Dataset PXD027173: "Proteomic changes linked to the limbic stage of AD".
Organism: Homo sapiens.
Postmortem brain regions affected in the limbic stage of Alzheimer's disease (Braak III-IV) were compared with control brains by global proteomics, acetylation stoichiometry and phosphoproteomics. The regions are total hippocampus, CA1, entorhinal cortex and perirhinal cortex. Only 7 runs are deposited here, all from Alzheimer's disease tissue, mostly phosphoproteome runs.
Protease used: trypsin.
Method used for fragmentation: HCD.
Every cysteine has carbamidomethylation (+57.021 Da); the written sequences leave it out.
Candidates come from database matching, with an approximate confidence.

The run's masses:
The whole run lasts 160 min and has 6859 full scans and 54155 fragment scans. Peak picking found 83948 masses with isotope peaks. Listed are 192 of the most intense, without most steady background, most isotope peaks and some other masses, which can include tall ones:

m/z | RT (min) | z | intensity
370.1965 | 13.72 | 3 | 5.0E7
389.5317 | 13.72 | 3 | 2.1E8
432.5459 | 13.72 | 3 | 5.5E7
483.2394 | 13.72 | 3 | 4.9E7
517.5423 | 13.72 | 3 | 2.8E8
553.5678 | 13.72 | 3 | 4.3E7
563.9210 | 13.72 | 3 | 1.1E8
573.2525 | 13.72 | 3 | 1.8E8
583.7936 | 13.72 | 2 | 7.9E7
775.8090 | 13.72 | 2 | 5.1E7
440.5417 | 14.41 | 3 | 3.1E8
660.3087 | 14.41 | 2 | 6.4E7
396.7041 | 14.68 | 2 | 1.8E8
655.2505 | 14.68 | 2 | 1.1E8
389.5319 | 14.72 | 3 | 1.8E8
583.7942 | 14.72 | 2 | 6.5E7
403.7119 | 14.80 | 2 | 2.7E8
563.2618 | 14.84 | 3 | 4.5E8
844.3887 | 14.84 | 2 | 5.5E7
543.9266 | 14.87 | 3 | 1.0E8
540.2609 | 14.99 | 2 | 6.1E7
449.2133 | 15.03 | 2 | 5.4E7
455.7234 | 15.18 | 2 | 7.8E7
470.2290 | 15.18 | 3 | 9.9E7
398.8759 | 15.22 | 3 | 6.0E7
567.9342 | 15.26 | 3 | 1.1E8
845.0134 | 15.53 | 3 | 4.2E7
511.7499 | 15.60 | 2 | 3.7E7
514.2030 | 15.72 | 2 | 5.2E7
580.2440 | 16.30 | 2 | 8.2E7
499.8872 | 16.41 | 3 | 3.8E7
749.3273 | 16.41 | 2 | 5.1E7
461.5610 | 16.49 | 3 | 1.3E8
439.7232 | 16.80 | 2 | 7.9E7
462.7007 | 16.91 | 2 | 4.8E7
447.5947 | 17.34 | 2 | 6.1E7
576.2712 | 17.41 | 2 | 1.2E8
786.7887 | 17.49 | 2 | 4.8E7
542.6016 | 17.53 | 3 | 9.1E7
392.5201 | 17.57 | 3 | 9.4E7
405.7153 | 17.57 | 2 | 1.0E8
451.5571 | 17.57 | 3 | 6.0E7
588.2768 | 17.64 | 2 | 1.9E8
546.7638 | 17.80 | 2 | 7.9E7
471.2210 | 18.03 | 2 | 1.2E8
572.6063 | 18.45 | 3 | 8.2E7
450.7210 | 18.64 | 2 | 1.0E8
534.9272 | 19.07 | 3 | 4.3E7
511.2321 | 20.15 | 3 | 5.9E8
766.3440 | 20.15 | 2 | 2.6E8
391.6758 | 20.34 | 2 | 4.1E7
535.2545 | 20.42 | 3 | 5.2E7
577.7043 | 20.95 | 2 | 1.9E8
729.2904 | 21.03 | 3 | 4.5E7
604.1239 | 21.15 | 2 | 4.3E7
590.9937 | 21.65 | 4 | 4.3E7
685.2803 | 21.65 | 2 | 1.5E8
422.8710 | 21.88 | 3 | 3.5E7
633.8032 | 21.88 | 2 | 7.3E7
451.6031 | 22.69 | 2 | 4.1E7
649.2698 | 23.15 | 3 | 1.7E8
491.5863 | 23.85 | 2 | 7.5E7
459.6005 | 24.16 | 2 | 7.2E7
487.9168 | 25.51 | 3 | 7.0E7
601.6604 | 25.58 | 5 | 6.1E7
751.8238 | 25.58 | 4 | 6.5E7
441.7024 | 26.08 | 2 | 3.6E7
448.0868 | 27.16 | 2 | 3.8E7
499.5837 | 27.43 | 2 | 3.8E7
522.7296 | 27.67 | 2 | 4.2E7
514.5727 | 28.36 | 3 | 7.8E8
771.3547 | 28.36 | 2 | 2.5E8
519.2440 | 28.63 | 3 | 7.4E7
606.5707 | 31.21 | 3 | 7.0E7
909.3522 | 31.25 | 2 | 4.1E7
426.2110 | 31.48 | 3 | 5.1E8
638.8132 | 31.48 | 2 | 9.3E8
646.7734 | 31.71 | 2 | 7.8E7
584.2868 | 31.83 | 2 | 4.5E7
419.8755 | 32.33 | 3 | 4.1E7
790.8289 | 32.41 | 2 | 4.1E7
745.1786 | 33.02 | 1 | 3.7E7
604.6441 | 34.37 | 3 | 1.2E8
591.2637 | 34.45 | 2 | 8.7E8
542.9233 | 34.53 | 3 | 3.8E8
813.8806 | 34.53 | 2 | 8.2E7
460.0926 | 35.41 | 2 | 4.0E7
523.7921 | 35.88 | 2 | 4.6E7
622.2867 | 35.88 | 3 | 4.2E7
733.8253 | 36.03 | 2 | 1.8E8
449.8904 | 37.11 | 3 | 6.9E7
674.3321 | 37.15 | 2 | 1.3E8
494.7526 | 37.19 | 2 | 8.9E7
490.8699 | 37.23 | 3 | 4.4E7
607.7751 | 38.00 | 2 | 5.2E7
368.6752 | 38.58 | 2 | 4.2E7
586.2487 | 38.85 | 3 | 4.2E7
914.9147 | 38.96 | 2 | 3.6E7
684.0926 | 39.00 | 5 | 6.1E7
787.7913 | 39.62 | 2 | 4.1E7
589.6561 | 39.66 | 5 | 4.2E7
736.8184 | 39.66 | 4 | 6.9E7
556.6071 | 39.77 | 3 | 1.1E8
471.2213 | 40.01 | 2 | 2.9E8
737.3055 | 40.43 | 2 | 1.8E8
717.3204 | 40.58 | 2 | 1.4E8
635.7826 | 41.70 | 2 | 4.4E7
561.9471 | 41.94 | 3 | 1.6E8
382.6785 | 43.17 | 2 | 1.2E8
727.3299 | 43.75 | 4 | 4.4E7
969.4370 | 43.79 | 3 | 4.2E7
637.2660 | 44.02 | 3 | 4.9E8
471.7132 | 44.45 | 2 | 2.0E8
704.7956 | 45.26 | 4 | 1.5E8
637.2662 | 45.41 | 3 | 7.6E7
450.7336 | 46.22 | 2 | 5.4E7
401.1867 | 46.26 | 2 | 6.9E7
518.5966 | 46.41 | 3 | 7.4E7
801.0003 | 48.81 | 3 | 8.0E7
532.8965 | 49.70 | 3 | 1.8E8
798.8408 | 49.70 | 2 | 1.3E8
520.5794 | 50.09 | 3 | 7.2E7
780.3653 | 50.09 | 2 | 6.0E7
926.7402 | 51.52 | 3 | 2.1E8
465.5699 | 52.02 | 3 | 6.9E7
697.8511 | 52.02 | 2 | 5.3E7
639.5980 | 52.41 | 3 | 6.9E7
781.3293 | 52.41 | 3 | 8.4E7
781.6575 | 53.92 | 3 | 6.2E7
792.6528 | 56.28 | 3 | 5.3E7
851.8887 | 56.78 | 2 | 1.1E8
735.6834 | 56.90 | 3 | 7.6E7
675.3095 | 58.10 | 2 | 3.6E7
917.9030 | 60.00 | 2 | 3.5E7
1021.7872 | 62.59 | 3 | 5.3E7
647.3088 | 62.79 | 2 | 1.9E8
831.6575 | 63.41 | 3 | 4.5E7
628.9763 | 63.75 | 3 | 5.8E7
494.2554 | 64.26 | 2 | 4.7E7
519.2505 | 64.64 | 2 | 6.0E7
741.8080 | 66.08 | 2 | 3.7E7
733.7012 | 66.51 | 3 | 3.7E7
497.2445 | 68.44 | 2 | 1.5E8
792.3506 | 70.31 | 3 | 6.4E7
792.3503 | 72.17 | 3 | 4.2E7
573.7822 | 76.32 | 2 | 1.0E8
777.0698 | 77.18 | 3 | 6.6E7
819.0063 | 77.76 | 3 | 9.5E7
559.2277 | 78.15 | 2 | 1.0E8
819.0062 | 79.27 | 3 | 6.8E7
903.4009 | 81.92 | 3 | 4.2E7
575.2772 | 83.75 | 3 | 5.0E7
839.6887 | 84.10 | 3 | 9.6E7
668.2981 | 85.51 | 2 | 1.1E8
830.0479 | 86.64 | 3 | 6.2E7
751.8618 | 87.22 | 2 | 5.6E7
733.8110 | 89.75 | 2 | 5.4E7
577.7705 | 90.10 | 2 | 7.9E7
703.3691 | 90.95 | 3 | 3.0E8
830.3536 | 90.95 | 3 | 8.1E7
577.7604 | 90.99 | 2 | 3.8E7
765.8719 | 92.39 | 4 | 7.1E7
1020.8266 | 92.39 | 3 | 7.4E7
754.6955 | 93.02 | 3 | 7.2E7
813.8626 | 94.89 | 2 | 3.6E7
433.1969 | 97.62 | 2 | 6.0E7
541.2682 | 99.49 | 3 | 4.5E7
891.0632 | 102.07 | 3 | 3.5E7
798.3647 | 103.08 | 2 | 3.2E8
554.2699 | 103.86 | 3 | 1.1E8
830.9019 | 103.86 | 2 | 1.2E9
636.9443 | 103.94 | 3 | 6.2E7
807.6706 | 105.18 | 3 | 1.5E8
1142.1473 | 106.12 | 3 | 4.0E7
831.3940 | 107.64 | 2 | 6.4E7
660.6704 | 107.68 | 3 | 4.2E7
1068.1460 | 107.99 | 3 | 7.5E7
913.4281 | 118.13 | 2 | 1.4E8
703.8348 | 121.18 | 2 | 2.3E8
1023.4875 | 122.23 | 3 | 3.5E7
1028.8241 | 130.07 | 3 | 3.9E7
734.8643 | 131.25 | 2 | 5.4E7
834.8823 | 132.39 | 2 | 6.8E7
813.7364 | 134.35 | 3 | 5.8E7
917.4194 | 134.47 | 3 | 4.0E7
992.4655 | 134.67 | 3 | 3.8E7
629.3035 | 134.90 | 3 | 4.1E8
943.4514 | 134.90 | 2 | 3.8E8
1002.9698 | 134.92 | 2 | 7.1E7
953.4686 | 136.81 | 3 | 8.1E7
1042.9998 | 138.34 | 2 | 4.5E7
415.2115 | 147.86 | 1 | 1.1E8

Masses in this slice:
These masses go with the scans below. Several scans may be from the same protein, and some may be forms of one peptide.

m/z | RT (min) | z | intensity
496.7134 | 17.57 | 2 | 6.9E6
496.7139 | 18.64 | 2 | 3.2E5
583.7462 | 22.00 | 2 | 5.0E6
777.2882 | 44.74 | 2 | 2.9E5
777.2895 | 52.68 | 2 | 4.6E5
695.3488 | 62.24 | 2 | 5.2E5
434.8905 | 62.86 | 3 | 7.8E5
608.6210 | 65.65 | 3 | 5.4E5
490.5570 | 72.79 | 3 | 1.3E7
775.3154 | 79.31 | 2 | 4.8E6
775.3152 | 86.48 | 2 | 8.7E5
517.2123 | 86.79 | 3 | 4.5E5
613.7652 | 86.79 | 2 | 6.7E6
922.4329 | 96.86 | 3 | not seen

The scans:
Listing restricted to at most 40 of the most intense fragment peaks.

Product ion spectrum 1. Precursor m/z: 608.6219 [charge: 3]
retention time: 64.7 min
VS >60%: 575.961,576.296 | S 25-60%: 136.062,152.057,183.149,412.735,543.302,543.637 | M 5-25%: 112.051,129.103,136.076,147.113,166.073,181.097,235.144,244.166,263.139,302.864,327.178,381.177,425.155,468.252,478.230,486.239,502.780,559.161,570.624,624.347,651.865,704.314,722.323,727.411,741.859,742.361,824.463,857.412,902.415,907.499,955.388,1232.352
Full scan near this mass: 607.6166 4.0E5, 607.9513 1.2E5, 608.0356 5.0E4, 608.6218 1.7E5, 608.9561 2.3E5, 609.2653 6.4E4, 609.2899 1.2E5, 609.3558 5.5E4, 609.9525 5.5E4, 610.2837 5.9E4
Top hit: S[+79.9663]RTPSLPT[+79.9663]PPTREPK
Assignment confidence: fairly high, 85%
Not ruled out: SRT[+79.9663]PSLPT[+79.9663]PPTREPK - very low, 15%
Peaks accounted for (top candidate): 576.296: precursor-H3PO4^3+ M+1, 575.961: precursor-H3PO4^3+, 412.735: y(7)^2+, 244.166: y(2), 902.415: b(8)-H3PO4, 727.411: y(6), 502.780: y(9)-H3PO4^2+, 704.314: b(6)-H2O, 425.155: b(3), 624.347: b(6)-H3PO4, 742.361: y(13)-NH3^2+, 327.178: b(3)-H3PO4, 722.323: b(6), 129.103: y(1)-H2O, 741.859: b(13)-H3PO4^2+, 147.113: y(1), 824.463: y(7), 907.499: y(8)-H3PO4

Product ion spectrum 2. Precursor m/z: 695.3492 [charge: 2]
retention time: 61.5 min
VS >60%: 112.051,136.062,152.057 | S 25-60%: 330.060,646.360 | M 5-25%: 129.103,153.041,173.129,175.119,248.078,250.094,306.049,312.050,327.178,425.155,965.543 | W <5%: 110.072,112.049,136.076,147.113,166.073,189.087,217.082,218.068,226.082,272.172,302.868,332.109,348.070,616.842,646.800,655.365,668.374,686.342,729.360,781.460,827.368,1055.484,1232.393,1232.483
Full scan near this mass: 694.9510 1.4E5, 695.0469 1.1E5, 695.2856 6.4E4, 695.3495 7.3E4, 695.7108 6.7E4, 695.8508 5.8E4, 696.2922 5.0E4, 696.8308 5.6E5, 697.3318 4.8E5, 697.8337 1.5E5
Top hit: S[+79.9663]RTPSLPTPPTR
Assignment confidence: medium, 65%
Not ruled out: SRT[+79.9663]PSLPTPPTR - very low, 25%
Peaks accounted for (top candidate): 646.360: precursor-H3PO4^2+, 965.543: y(9), 327.178: b(3)-H3PO4, 425.155: b(3), 175.119: y(1), 686.342: precursor-H2O^2+, 668.374: y(6), 781.460: y(7)

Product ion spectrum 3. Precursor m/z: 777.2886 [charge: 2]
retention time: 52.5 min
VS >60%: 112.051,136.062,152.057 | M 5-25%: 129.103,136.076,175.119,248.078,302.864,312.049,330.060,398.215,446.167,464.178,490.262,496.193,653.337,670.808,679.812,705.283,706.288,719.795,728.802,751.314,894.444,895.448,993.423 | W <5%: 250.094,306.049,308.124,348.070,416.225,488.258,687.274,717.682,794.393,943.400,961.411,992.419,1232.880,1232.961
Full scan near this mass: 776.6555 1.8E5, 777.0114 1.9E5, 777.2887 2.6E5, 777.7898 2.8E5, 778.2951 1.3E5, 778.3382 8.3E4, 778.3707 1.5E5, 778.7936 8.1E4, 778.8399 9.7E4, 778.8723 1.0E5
Top hit: SGYSS[+79.9663]PGSPGTPGS[+79.9663]R
Assignment confidence: low, 50%
Not ruled out: SGYS[+79.9663]SPGSPGTPGS[+79.9663]R - very low, 20%; SGYSS[+79.9663]PGSPGT[+79.9663]PGSR - very low, 10%
Peaks accounted for (top candidate): 653.337: y(7)-H3PO4, 398.215: y(4)-H3PO4, 464.178: b(5)-H3PO4, 751.314: y(7), 136.076: Imm-Y, 496.193: y(4), 705.283: b(8)-H3PO4, 894.444: y(10)-H3PO4, 175.119: y(1), 308.124: b(3), 992.419: y(10)

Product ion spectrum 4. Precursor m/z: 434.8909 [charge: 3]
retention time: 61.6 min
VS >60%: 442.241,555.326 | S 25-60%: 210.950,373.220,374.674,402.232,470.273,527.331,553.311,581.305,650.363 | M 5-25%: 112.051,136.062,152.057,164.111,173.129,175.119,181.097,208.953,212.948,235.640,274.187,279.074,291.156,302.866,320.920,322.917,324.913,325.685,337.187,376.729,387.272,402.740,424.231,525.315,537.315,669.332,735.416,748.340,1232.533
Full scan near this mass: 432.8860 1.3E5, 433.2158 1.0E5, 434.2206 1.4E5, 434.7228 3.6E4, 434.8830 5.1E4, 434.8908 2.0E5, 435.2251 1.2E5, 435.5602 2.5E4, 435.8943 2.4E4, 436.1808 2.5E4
Top hit: RTPSLPT[+79.9663]PPTR
Assignment confidence: high, 99%
Peaks accounted for: 555.326: b(5), 442.241: b(4), 470.273: y(4), 402.232: precursor-H3PO4^3+, 527.331: a(5), 374.674: y(6)^2+, 650.363: y(6)-H3PO4, 553.311: y(5)-H3PO4, 373.220: y(3), 424.231: b(4)-H2O, 325.685: y(6)-H3PO4^2+, 175.119: y(1), 279.074: int(PT[+79.9663]), 235.640: y(4)^2+, 735.416: b(7)-H3PO4, 748.340: y(6), 537.315: b(5)-H2O

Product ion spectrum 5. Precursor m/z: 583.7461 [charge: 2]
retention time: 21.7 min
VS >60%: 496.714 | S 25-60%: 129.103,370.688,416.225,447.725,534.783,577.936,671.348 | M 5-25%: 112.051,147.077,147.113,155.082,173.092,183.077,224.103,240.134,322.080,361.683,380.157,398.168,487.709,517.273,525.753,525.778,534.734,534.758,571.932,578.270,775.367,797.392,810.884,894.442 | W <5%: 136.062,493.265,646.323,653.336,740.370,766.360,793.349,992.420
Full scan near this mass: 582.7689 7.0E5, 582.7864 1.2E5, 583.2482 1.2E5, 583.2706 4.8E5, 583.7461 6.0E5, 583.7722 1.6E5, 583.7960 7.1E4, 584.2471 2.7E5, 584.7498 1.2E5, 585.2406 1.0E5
Top hit: SSPGS[+79.9663]PGTPGSR
Assignment confidence: high, 99%
Peaks accounted for: 496.714: y(10)^2+, 671.348: y(7), 370.688: y(8)-H3PO4^2+, 447.725: y(10)-H3PO4^2+, 416.225: y(4), 322.080: int(PGS[+79.9663]), 487.709: y(10)-H2O^2+, 534.758: precursor-H3PO4^2+, 517.273: y(5), 155.082: int(PG), 147.077: a(2), 797.392: y(9)-H3PO4, 894.442: y(10)-H3PO4, 398.168: b(5)-H3PO4, 992.420: y(10), 740.370: y(8)-H3PO4, 653.336: y(7)-H2O

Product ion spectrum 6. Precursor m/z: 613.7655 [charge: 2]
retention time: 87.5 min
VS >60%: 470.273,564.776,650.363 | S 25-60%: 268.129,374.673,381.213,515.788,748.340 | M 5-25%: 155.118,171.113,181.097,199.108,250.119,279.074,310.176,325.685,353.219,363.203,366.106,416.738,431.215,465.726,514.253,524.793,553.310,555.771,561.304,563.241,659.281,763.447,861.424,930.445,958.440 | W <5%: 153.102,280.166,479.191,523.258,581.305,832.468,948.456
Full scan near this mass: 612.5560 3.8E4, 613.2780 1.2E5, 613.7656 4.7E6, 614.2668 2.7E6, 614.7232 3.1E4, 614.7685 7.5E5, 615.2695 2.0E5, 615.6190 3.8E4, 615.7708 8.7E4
Compared with scan 4, this peptide measures about 76.13 Da lighter. The peaks in common include that scan's y(4), y(6) and y(6)^2+. Shifted by that mass: scan 4's b(4) to 366.106 (b(3) here), b(5) to 479.191 (b(4) here).
Top hit: TPS[+79.9663]LPT[+79.9663]PPTR
Assignment confidence: fairly high, 85%
Not ruled out: T[+79.9663]PSLPT[+79.9663]PPTR - very low, 10%
Peaks accounted for (top candidate): 470.273: y(4), 564.776: precursor-H3PO4^2+, 650.363: y(6)-H3PO4, 748.340: y(6), 374.673: y(6)^2+, 268.129: b(3)-H3PO4, 381.213: b(4)-H3PO4, 199.108: b(2), 659.281: b(6)-H3PO4, 465.726: y(8)-H3PO4^2+, 930.445: y(8)-H3PO4, 861.424: y(7), 514.253: y(9)-H3PO4^2+, 171.113: a(2), 563.241: y(9)^2+, 181.097: b(2)-H2O, 279.074: int(PT[+79.9663]), 325.685: y(6)-H3PO4^2+, 763.447: y(7)-H3PO4, 431.215: y(7)^2+, 553.310: y(5)-H3PO4, 366.106: b(3), 479.191: b(4)

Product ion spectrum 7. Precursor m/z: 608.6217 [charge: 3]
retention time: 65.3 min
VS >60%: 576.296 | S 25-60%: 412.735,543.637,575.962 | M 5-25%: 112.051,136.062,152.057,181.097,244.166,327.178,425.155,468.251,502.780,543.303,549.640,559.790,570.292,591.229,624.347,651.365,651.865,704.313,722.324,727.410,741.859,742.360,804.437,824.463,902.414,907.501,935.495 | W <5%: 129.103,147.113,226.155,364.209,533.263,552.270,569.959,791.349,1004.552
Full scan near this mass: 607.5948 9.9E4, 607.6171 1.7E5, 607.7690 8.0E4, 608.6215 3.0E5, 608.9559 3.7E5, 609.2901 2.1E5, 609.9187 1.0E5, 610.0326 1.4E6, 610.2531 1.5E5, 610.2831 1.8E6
The same precursor as scan 1. Shared peaks include that scan's b(3), b(6), y(1), y(2), y(6), y(7) and y(7)^2+.
Top hit: S[+79.9663]RTPSLPT[+79.9663]PPTREPK
Assignment confidence: medium, 70%
Not ruled out: SRT[+79.9663]PSLPT[+79.9663]PPTREPK - very low, 25%
Peaks accounted for (top candidate): 576.296: precursor-H3PO4^3+ M+1, 575.962: precursor-H3PO4^3+, 412.735: y(7)^2+, 244.166: y(2), 727.410: y(6), 902.414: b(8)-H3PO4, 704.313: b(6)-H2O, 425.155: b(3), 502.780: y(9)-H3PO4^2+, 824.463: y(7), 722.324: b(6), 624.347: b(6)-H3PO4, 327.178: b(3)-H3PO4, 651.865: y(12)-H3PO4^2+ M+1, 591.229: b(5)-H2O, 742.360: y(13)-NH3^2+, 741.859: b(13)-H3PO4^2+, 651.365: y(12)-H3PO4^2+, 907.501: y(8)-H3PO4, 129.103: y(1)-H2O, 147.113: y(1), 364.209: y(6)^2+, 1004.552: y(9)-H3PO4, 226.155: y(2)-H2O

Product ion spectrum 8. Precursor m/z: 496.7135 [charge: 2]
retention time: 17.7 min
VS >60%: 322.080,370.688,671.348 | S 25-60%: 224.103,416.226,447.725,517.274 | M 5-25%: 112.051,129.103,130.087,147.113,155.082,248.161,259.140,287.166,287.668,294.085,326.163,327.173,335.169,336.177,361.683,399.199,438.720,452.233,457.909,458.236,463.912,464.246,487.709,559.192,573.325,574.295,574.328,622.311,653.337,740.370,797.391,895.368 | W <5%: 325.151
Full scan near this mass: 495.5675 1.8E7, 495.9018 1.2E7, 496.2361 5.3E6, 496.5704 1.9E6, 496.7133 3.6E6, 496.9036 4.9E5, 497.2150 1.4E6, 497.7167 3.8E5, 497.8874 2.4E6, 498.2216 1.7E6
Relative to scan 5, the neutral mass is about 174.07 Da lighter. Shared peaks include that scan's y(4), y(5) and y(7).
Top hit: PGS[+79.9663]PGTPGSR
Assignment confidence: high, 99%
Peaks accounted for: 370.688: y(8)-H3PO4^2+, 671.348: y(7), 322.080: b(3), 224.103: b(3)-H3PO4, 416.226: y(4), 517.274: y(5), 447.725: precursor-H3PO4^2+, 487.709: precursor-H2O^2+, 336.177: y(7)^2+, 155.082: b(2), 399.199: y(4)-NH3, 574.295: y(6), 797.391: y(9)-H3PO4, 294.085: a(3), 740.370: y(8)-H3PO4, 259.140: y(5)^2+, 653.337: y(7)-H2O, 895.368: y(9), 559.192: b(6)-H2O, 327.173: y(7)-H2O^2+

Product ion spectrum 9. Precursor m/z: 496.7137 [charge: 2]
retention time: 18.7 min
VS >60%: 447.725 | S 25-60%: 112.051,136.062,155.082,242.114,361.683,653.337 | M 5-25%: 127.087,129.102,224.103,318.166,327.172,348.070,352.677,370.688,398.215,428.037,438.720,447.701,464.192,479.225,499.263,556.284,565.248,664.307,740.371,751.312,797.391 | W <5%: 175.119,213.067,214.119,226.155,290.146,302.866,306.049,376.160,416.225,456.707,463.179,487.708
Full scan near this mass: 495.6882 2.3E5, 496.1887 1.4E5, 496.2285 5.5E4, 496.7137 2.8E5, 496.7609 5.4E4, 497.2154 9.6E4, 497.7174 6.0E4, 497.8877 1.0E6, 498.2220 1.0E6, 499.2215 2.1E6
Top hit: PGSPGT[+79.9663]PGSR
Assignment confidence: fairly high, 90%
Not ruled out: PGSPGTPGS[+79.9663]R - very low, 10%
Peaks accounted for (top candidate): 447.725: precursor-H3PO4^2+, 653.337: y(7)-H3PO4, 242.114: b(3), 155.082: b(2), 327.172: y(7)-H3PO4^2+, 398.215: y(4)-H2O, 797.391: y(9)-H3PO4, 224.103: b(3)-H2O, 740.371: y(8)-H3PO4, 370.688: y(8)-H3PO4^2+, 556.284: y(6)-H3PO4, 499.263: y(5)-H3PO4, 127.087: a(2), 751.312: y(7), 479.225: b(6)-H3PO4, 376.160: y(7)^2+, 175.119: y(1), 416.225: y(4), 487.708: precursor-H2O^2+, 214.119: a(3)

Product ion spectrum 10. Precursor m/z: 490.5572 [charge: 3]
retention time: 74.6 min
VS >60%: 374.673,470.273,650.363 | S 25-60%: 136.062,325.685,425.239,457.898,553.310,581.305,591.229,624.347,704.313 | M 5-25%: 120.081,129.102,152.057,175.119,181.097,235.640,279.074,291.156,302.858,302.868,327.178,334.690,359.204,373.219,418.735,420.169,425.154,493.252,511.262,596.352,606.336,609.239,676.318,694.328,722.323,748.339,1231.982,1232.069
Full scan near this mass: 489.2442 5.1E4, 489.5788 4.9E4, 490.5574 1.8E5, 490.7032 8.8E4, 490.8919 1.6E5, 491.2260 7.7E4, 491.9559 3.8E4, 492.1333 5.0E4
Compared with scan 4, the neutral mass is about 167.00 Da heavier. The peaks in common include that scan's y(1), y(3), y(4), y(4)^2+, y(6) and y(6)^2+. Moved by the same mass: that scan's b(4) to 609.239 (b(5) here), b(5) to 722.323 (b(6) here).
Top hit: SRT[+79.9663]PSLPT[+79.9663]PPTR
Assignment confidence: low, 55%
Not ruled out: S[+79.9663]RTPSLPT[+79.9663]PPTR - low, 45%
Peaks accounted for (top candidate): 374.673: y(6)^2+, 470.273: y(4), 650.363: y(6)-H3PO4, 591.229: b(5)-H2O, 325.685: y(6)-H3PO4^2+, 704.313: b(6)-H2O, 624.347: b(6)-H3PO4, 553.310: y(5)-H3PO4, 457.898: precursor-H3PO4^3+, 373.219: y(3), 425.154: b(3), 279.074: int(T[+79.9663]P), 722.323: b(6), 235.640: y(4)^2+, 748.339: y(6), 511.262: b(5)-H3PO4, 609.239: b(5), 694.328: a(6), 327.178: b(3)-H3PO4, 175.119: y(1)

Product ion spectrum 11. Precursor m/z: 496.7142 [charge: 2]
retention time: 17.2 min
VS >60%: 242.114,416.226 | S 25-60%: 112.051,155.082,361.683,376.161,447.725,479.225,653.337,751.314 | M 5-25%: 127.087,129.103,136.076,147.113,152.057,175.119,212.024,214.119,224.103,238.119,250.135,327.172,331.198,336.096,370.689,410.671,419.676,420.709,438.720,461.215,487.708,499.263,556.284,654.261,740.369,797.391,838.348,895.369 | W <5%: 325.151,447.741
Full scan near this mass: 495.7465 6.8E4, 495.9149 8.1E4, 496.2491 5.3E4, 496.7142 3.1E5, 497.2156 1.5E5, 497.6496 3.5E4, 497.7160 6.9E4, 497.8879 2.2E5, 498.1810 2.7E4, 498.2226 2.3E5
Same precursor as scan 9, but 2 min earlier. Recurring here: scan 9's b(2), b(3), y(1), y(4), y(7) and y(7)^2+.
Top hit: PGSPGT[+79.9663]PGSR
Assignment confidence: high, 99%
Peaks accounted for: 416.226: y(4), 242.114: b(3), 155.082: b(2), 447.725: precursor-H3PO4^2+, 653.337: y(7)-H3PO4, 376.161: y(7)^2+, 751.314: y(7), 479.225: b(6)-H3PO4, 797.391: y(9)-H3PO4, 327.172: y(7)-H3PO4^2+, 410.671: y(8)-H2O^2+, 895.369: y(9), 370.689: y(8)-H3PO4^2+, 419.676: y(8)^2+, 487.708: precursor-H2O^2+, 250.135: y(5)-H3PO4^2+, 224.103: b(3)-H2O, 175.119: y(1), 214.119: a(3), 740.369: y(8)-H3PO4, 499.263: y(5)-H3PO4, 556.284: y(6)-H3PO4, 336.096: int(PGT[+79.9663]), 127.087: a(2), 838.348: y(8), 654.261: y(6)

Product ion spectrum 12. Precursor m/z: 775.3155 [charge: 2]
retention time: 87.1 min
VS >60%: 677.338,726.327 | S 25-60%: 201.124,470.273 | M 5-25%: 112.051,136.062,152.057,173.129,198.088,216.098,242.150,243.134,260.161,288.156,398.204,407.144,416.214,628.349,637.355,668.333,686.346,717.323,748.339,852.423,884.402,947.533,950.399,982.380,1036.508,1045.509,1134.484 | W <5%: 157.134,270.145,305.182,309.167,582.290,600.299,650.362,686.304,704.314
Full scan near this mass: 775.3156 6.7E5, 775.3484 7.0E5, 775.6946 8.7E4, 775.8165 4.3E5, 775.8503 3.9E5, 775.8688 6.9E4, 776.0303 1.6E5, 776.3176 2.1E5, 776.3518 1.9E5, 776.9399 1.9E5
Top hit: S[+79.9663]RT[+79.9663]PSLPT[+79.9663]PPTR
Assignment confidence: fairly high, 85%
Peaks accounted for: 726.327: precursor-H3PO4^2+, 470.273: y(4), 407.144: b(3)-H3PO4, 982.380: b(8)-H3PO4, 1045.509: y(9), 748.339: y(6), 947.533: y(9)-H3PO4, 650.362: y(6)-H3PO4, 704.314: b(6)-H3PO4

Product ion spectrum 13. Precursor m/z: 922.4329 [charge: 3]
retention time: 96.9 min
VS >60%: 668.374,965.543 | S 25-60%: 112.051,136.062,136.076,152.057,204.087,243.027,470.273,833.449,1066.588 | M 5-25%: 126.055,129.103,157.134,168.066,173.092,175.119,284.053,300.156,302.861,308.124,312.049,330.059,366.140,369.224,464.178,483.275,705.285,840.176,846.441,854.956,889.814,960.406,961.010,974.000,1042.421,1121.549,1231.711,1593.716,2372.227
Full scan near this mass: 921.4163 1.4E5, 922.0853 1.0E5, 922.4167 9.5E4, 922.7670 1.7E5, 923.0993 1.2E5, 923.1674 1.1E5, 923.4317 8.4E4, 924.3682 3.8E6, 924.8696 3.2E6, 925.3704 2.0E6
Top hit: SGYSS[+79.9663]PGSPGTPGSRSRTPSLPTPPTR as its M+1 isotope
Assignment confidence: very low, 30%
Not ruled out: SGYSSPGS[+79.9663]PGTPGSRSRTPSLPTPPTR as its M+1 isotope - very low, 25%; SGYS[+79.9663]SPGSPGTPGSRSRTPSLPTPPTR as its M+1 isotope - very low, 10%; SGYSSPGSPGT[+79.9663]PGSRSRTPSLPTPPTR as its M+1 isotope - very low, 10%
Peaks accounted for (top candidate): 965.543: y(9), 668.374: y(6), 470.273: y(4), 136.076: Imm-Y, 1066.588: y(10), 483.275: y(9)^2+, 960.406: b(11)-H3PO4, 464.178: b(5)-H3PO4, 705.285: b(8)-H3PO4, 175.119: y(1), 308.124: b(3)

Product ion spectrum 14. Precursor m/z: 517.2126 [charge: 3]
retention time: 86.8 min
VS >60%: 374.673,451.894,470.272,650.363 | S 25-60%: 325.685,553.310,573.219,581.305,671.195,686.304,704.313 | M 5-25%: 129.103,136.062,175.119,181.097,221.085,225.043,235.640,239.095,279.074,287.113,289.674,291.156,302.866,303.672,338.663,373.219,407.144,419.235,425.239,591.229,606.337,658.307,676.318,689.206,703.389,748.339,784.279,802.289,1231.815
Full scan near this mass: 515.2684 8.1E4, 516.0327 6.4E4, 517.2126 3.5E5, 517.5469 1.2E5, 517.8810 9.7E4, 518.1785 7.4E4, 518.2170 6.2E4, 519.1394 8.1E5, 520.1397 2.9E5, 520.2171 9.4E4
Compared with scan 4, this peptide measures about 246.97 Da heavier. Shared peaks include that scan's y(1), y(3), y(4), y(4)^2+, y(6) and y(6)^2+. Moved by the same mass: scan 4's b(4) to 689.206 (b(5) here), b(5) to 802.289 (b(6) here).
Top hit: S[+79.9663]RT[+79.9663]PSLPT[+79.9663]PPTR
Assignment confidence: high, 98%
Peaks accounted for: 374.673: y(6)^2+, 650.363: y(6)-H3PO4, 470.272: y(4), 704.313: b(6)-H3PO4, 325.685: y(6)-H3PO4^2+, 671.195: b(5)-H2O, 553.310: y(5)-H3PO4, 748.339: y(6), 373.219: y(3), 591.229: b(5)-H3PO4, 235.640: y(4)^2+, 279.074: int(T[+79.9663]P), 784.279: b(6)-H2O, 407.144: b(3)-H3PO4, 802.289: b(6), 689.206: b(5), 175.119: y(1)

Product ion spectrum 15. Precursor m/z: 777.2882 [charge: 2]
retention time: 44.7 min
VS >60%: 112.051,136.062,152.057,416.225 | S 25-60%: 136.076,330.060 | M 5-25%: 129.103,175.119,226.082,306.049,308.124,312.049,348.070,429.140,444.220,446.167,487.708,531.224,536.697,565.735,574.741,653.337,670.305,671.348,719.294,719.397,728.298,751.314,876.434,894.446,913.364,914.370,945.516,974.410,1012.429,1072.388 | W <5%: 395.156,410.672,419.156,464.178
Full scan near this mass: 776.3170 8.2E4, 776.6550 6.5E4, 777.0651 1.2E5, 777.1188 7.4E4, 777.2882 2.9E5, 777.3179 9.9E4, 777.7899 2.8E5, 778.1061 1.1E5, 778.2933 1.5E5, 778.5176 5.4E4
Relative to scan 11, the neutral mass is about 561.15 Da heavier. Recurring here: that scan's y(1), y(4) and y(7).
Top hit: SGYSSPGS[+79.9663]PGT[+79.9663]PGSR
Assignment confidence: high, 98%
Peaks accounted for: 416.225: y(4), 136.076: Imm-Y, 974.410: y(10)-H3PO4, 751.314: y(7), 1072.388: y(10), 536.697: y(10)^2+, 308.124: b(3), 487.708: y(10)-H3PO4^2+, 175.119: y(1), 531.224: y(11)-H3PO4^2+, 653.337: y(7)-H3PO4, 728.298: precursor-H3PO4^2+, 574.741: y(12)-H3PO4^2+, 410.672: y(8)-H3PO4^2+, 464.178: b(5)-H2O, 395.156: b(4)

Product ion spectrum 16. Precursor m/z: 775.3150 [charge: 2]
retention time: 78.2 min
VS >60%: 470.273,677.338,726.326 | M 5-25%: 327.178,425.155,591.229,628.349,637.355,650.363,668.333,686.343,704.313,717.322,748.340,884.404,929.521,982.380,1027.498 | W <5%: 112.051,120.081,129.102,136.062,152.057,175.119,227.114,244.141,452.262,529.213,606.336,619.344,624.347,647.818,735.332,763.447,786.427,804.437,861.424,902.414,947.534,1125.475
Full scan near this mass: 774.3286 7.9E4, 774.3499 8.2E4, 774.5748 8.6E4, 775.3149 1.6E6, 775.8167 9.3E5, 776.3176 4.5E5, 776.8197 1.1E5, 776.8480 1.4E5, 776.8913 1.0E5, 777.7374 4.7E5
Same neutral mass as scan 14, at another charge, but 9 min earlier. A modification may sit on another residue here, which would move the fragments between the two sites. The peaks in common include scan 14's y(1), y(4) and y(6).
Top hit: SRT[+79.9663]PS[+79.9663]LPT[+79.9663]PPTR
Assignment confidence: high, 98%
Peaks accounted for: 726.326: precursor-H3PO4^2+, 470.273: y(4), 425.155: b(3), 982.380: b(8)-H3PO4, 704.313: b(6)-H3PO4, 1027.498: y(9)-H3PO4, 327.178: b(3)-H3PO4, 650.363: y(6)-H3PO4, 748.340: y(6), 591.229: b(5)-H3PO4, 244.141: b(2), 861.424: y(7), 1125.475: y(9), 175.119: y(1), 227.114: b(2)-NH3, 452.262: y(4)-H2O, 763.447: y(7)-H3PO4

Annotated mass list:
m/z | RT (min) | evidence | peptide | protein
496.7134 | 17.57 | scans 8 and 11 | PGS[+79.9663]PGTPGSR | MAPT
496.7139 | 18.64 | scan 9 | PGSPGT[+79.9663]PGSR (site uncertain) | MAPT
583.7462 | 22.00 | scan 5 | SSPGS[+79.9663]PGTPGSR | MAPT
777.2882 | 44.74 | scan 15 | SGYSSPGS[+79.9663]PGT[+79.9663]PGSR | MAPT
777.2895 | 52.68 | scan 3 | SGYSS[+79.9663]PGSPGTPGS[+79.9663]R (site uncertain) | MAPT
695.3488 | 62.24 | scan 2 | S[+79.9663]RTPSLPTPPTR (site uncertain) | MAPT
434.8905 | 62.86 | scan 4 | RTPSLPT[+79.9663]PPTR | MAPT
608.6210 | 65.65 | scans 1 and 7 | S[+79.9663]RTPSLPT[+79.9663]PPTREPK (site uncertain) | MAPT
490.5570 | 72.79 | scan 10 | SRT[+79.9663]PSLPT[+79.9663]PPTR (site uncertain) | MAPT
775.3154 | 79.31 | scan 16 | SRT[+79.9663]PS[+79.9663]LPT[+79.9663]PPTR | MAPT
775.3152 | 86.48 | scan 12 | S[+79.9663]RT[+79.9663]PSLPT[+79.9663]PPTR | MAPT
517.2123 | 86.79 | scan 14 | S[+79.9663]RT[+79.9663]PSLPT[+79.9663]PPTR | MAPT
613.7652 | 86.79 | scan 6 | TPS[+79.9663]LPT[+79.9663]PPTR (site uncertain) | MAPT
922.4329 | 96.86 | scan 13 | SGYSS[+79.9663]PGSPGTPGSRSRTPSLPTPPTR as its M+1 isotope (only a guess) | MAPT, if the peptide is right

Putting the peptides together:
- Scans 1, 2, 3, 4, 5, 6, 7, 8, 9, 10, 11, 12, 14, 15 and 16: 7 peptides of Microtubule-associated protein tau (MAPT, P10636). These scans cover residues 512-541 of its 758 residues. Scan 13 may belong here too.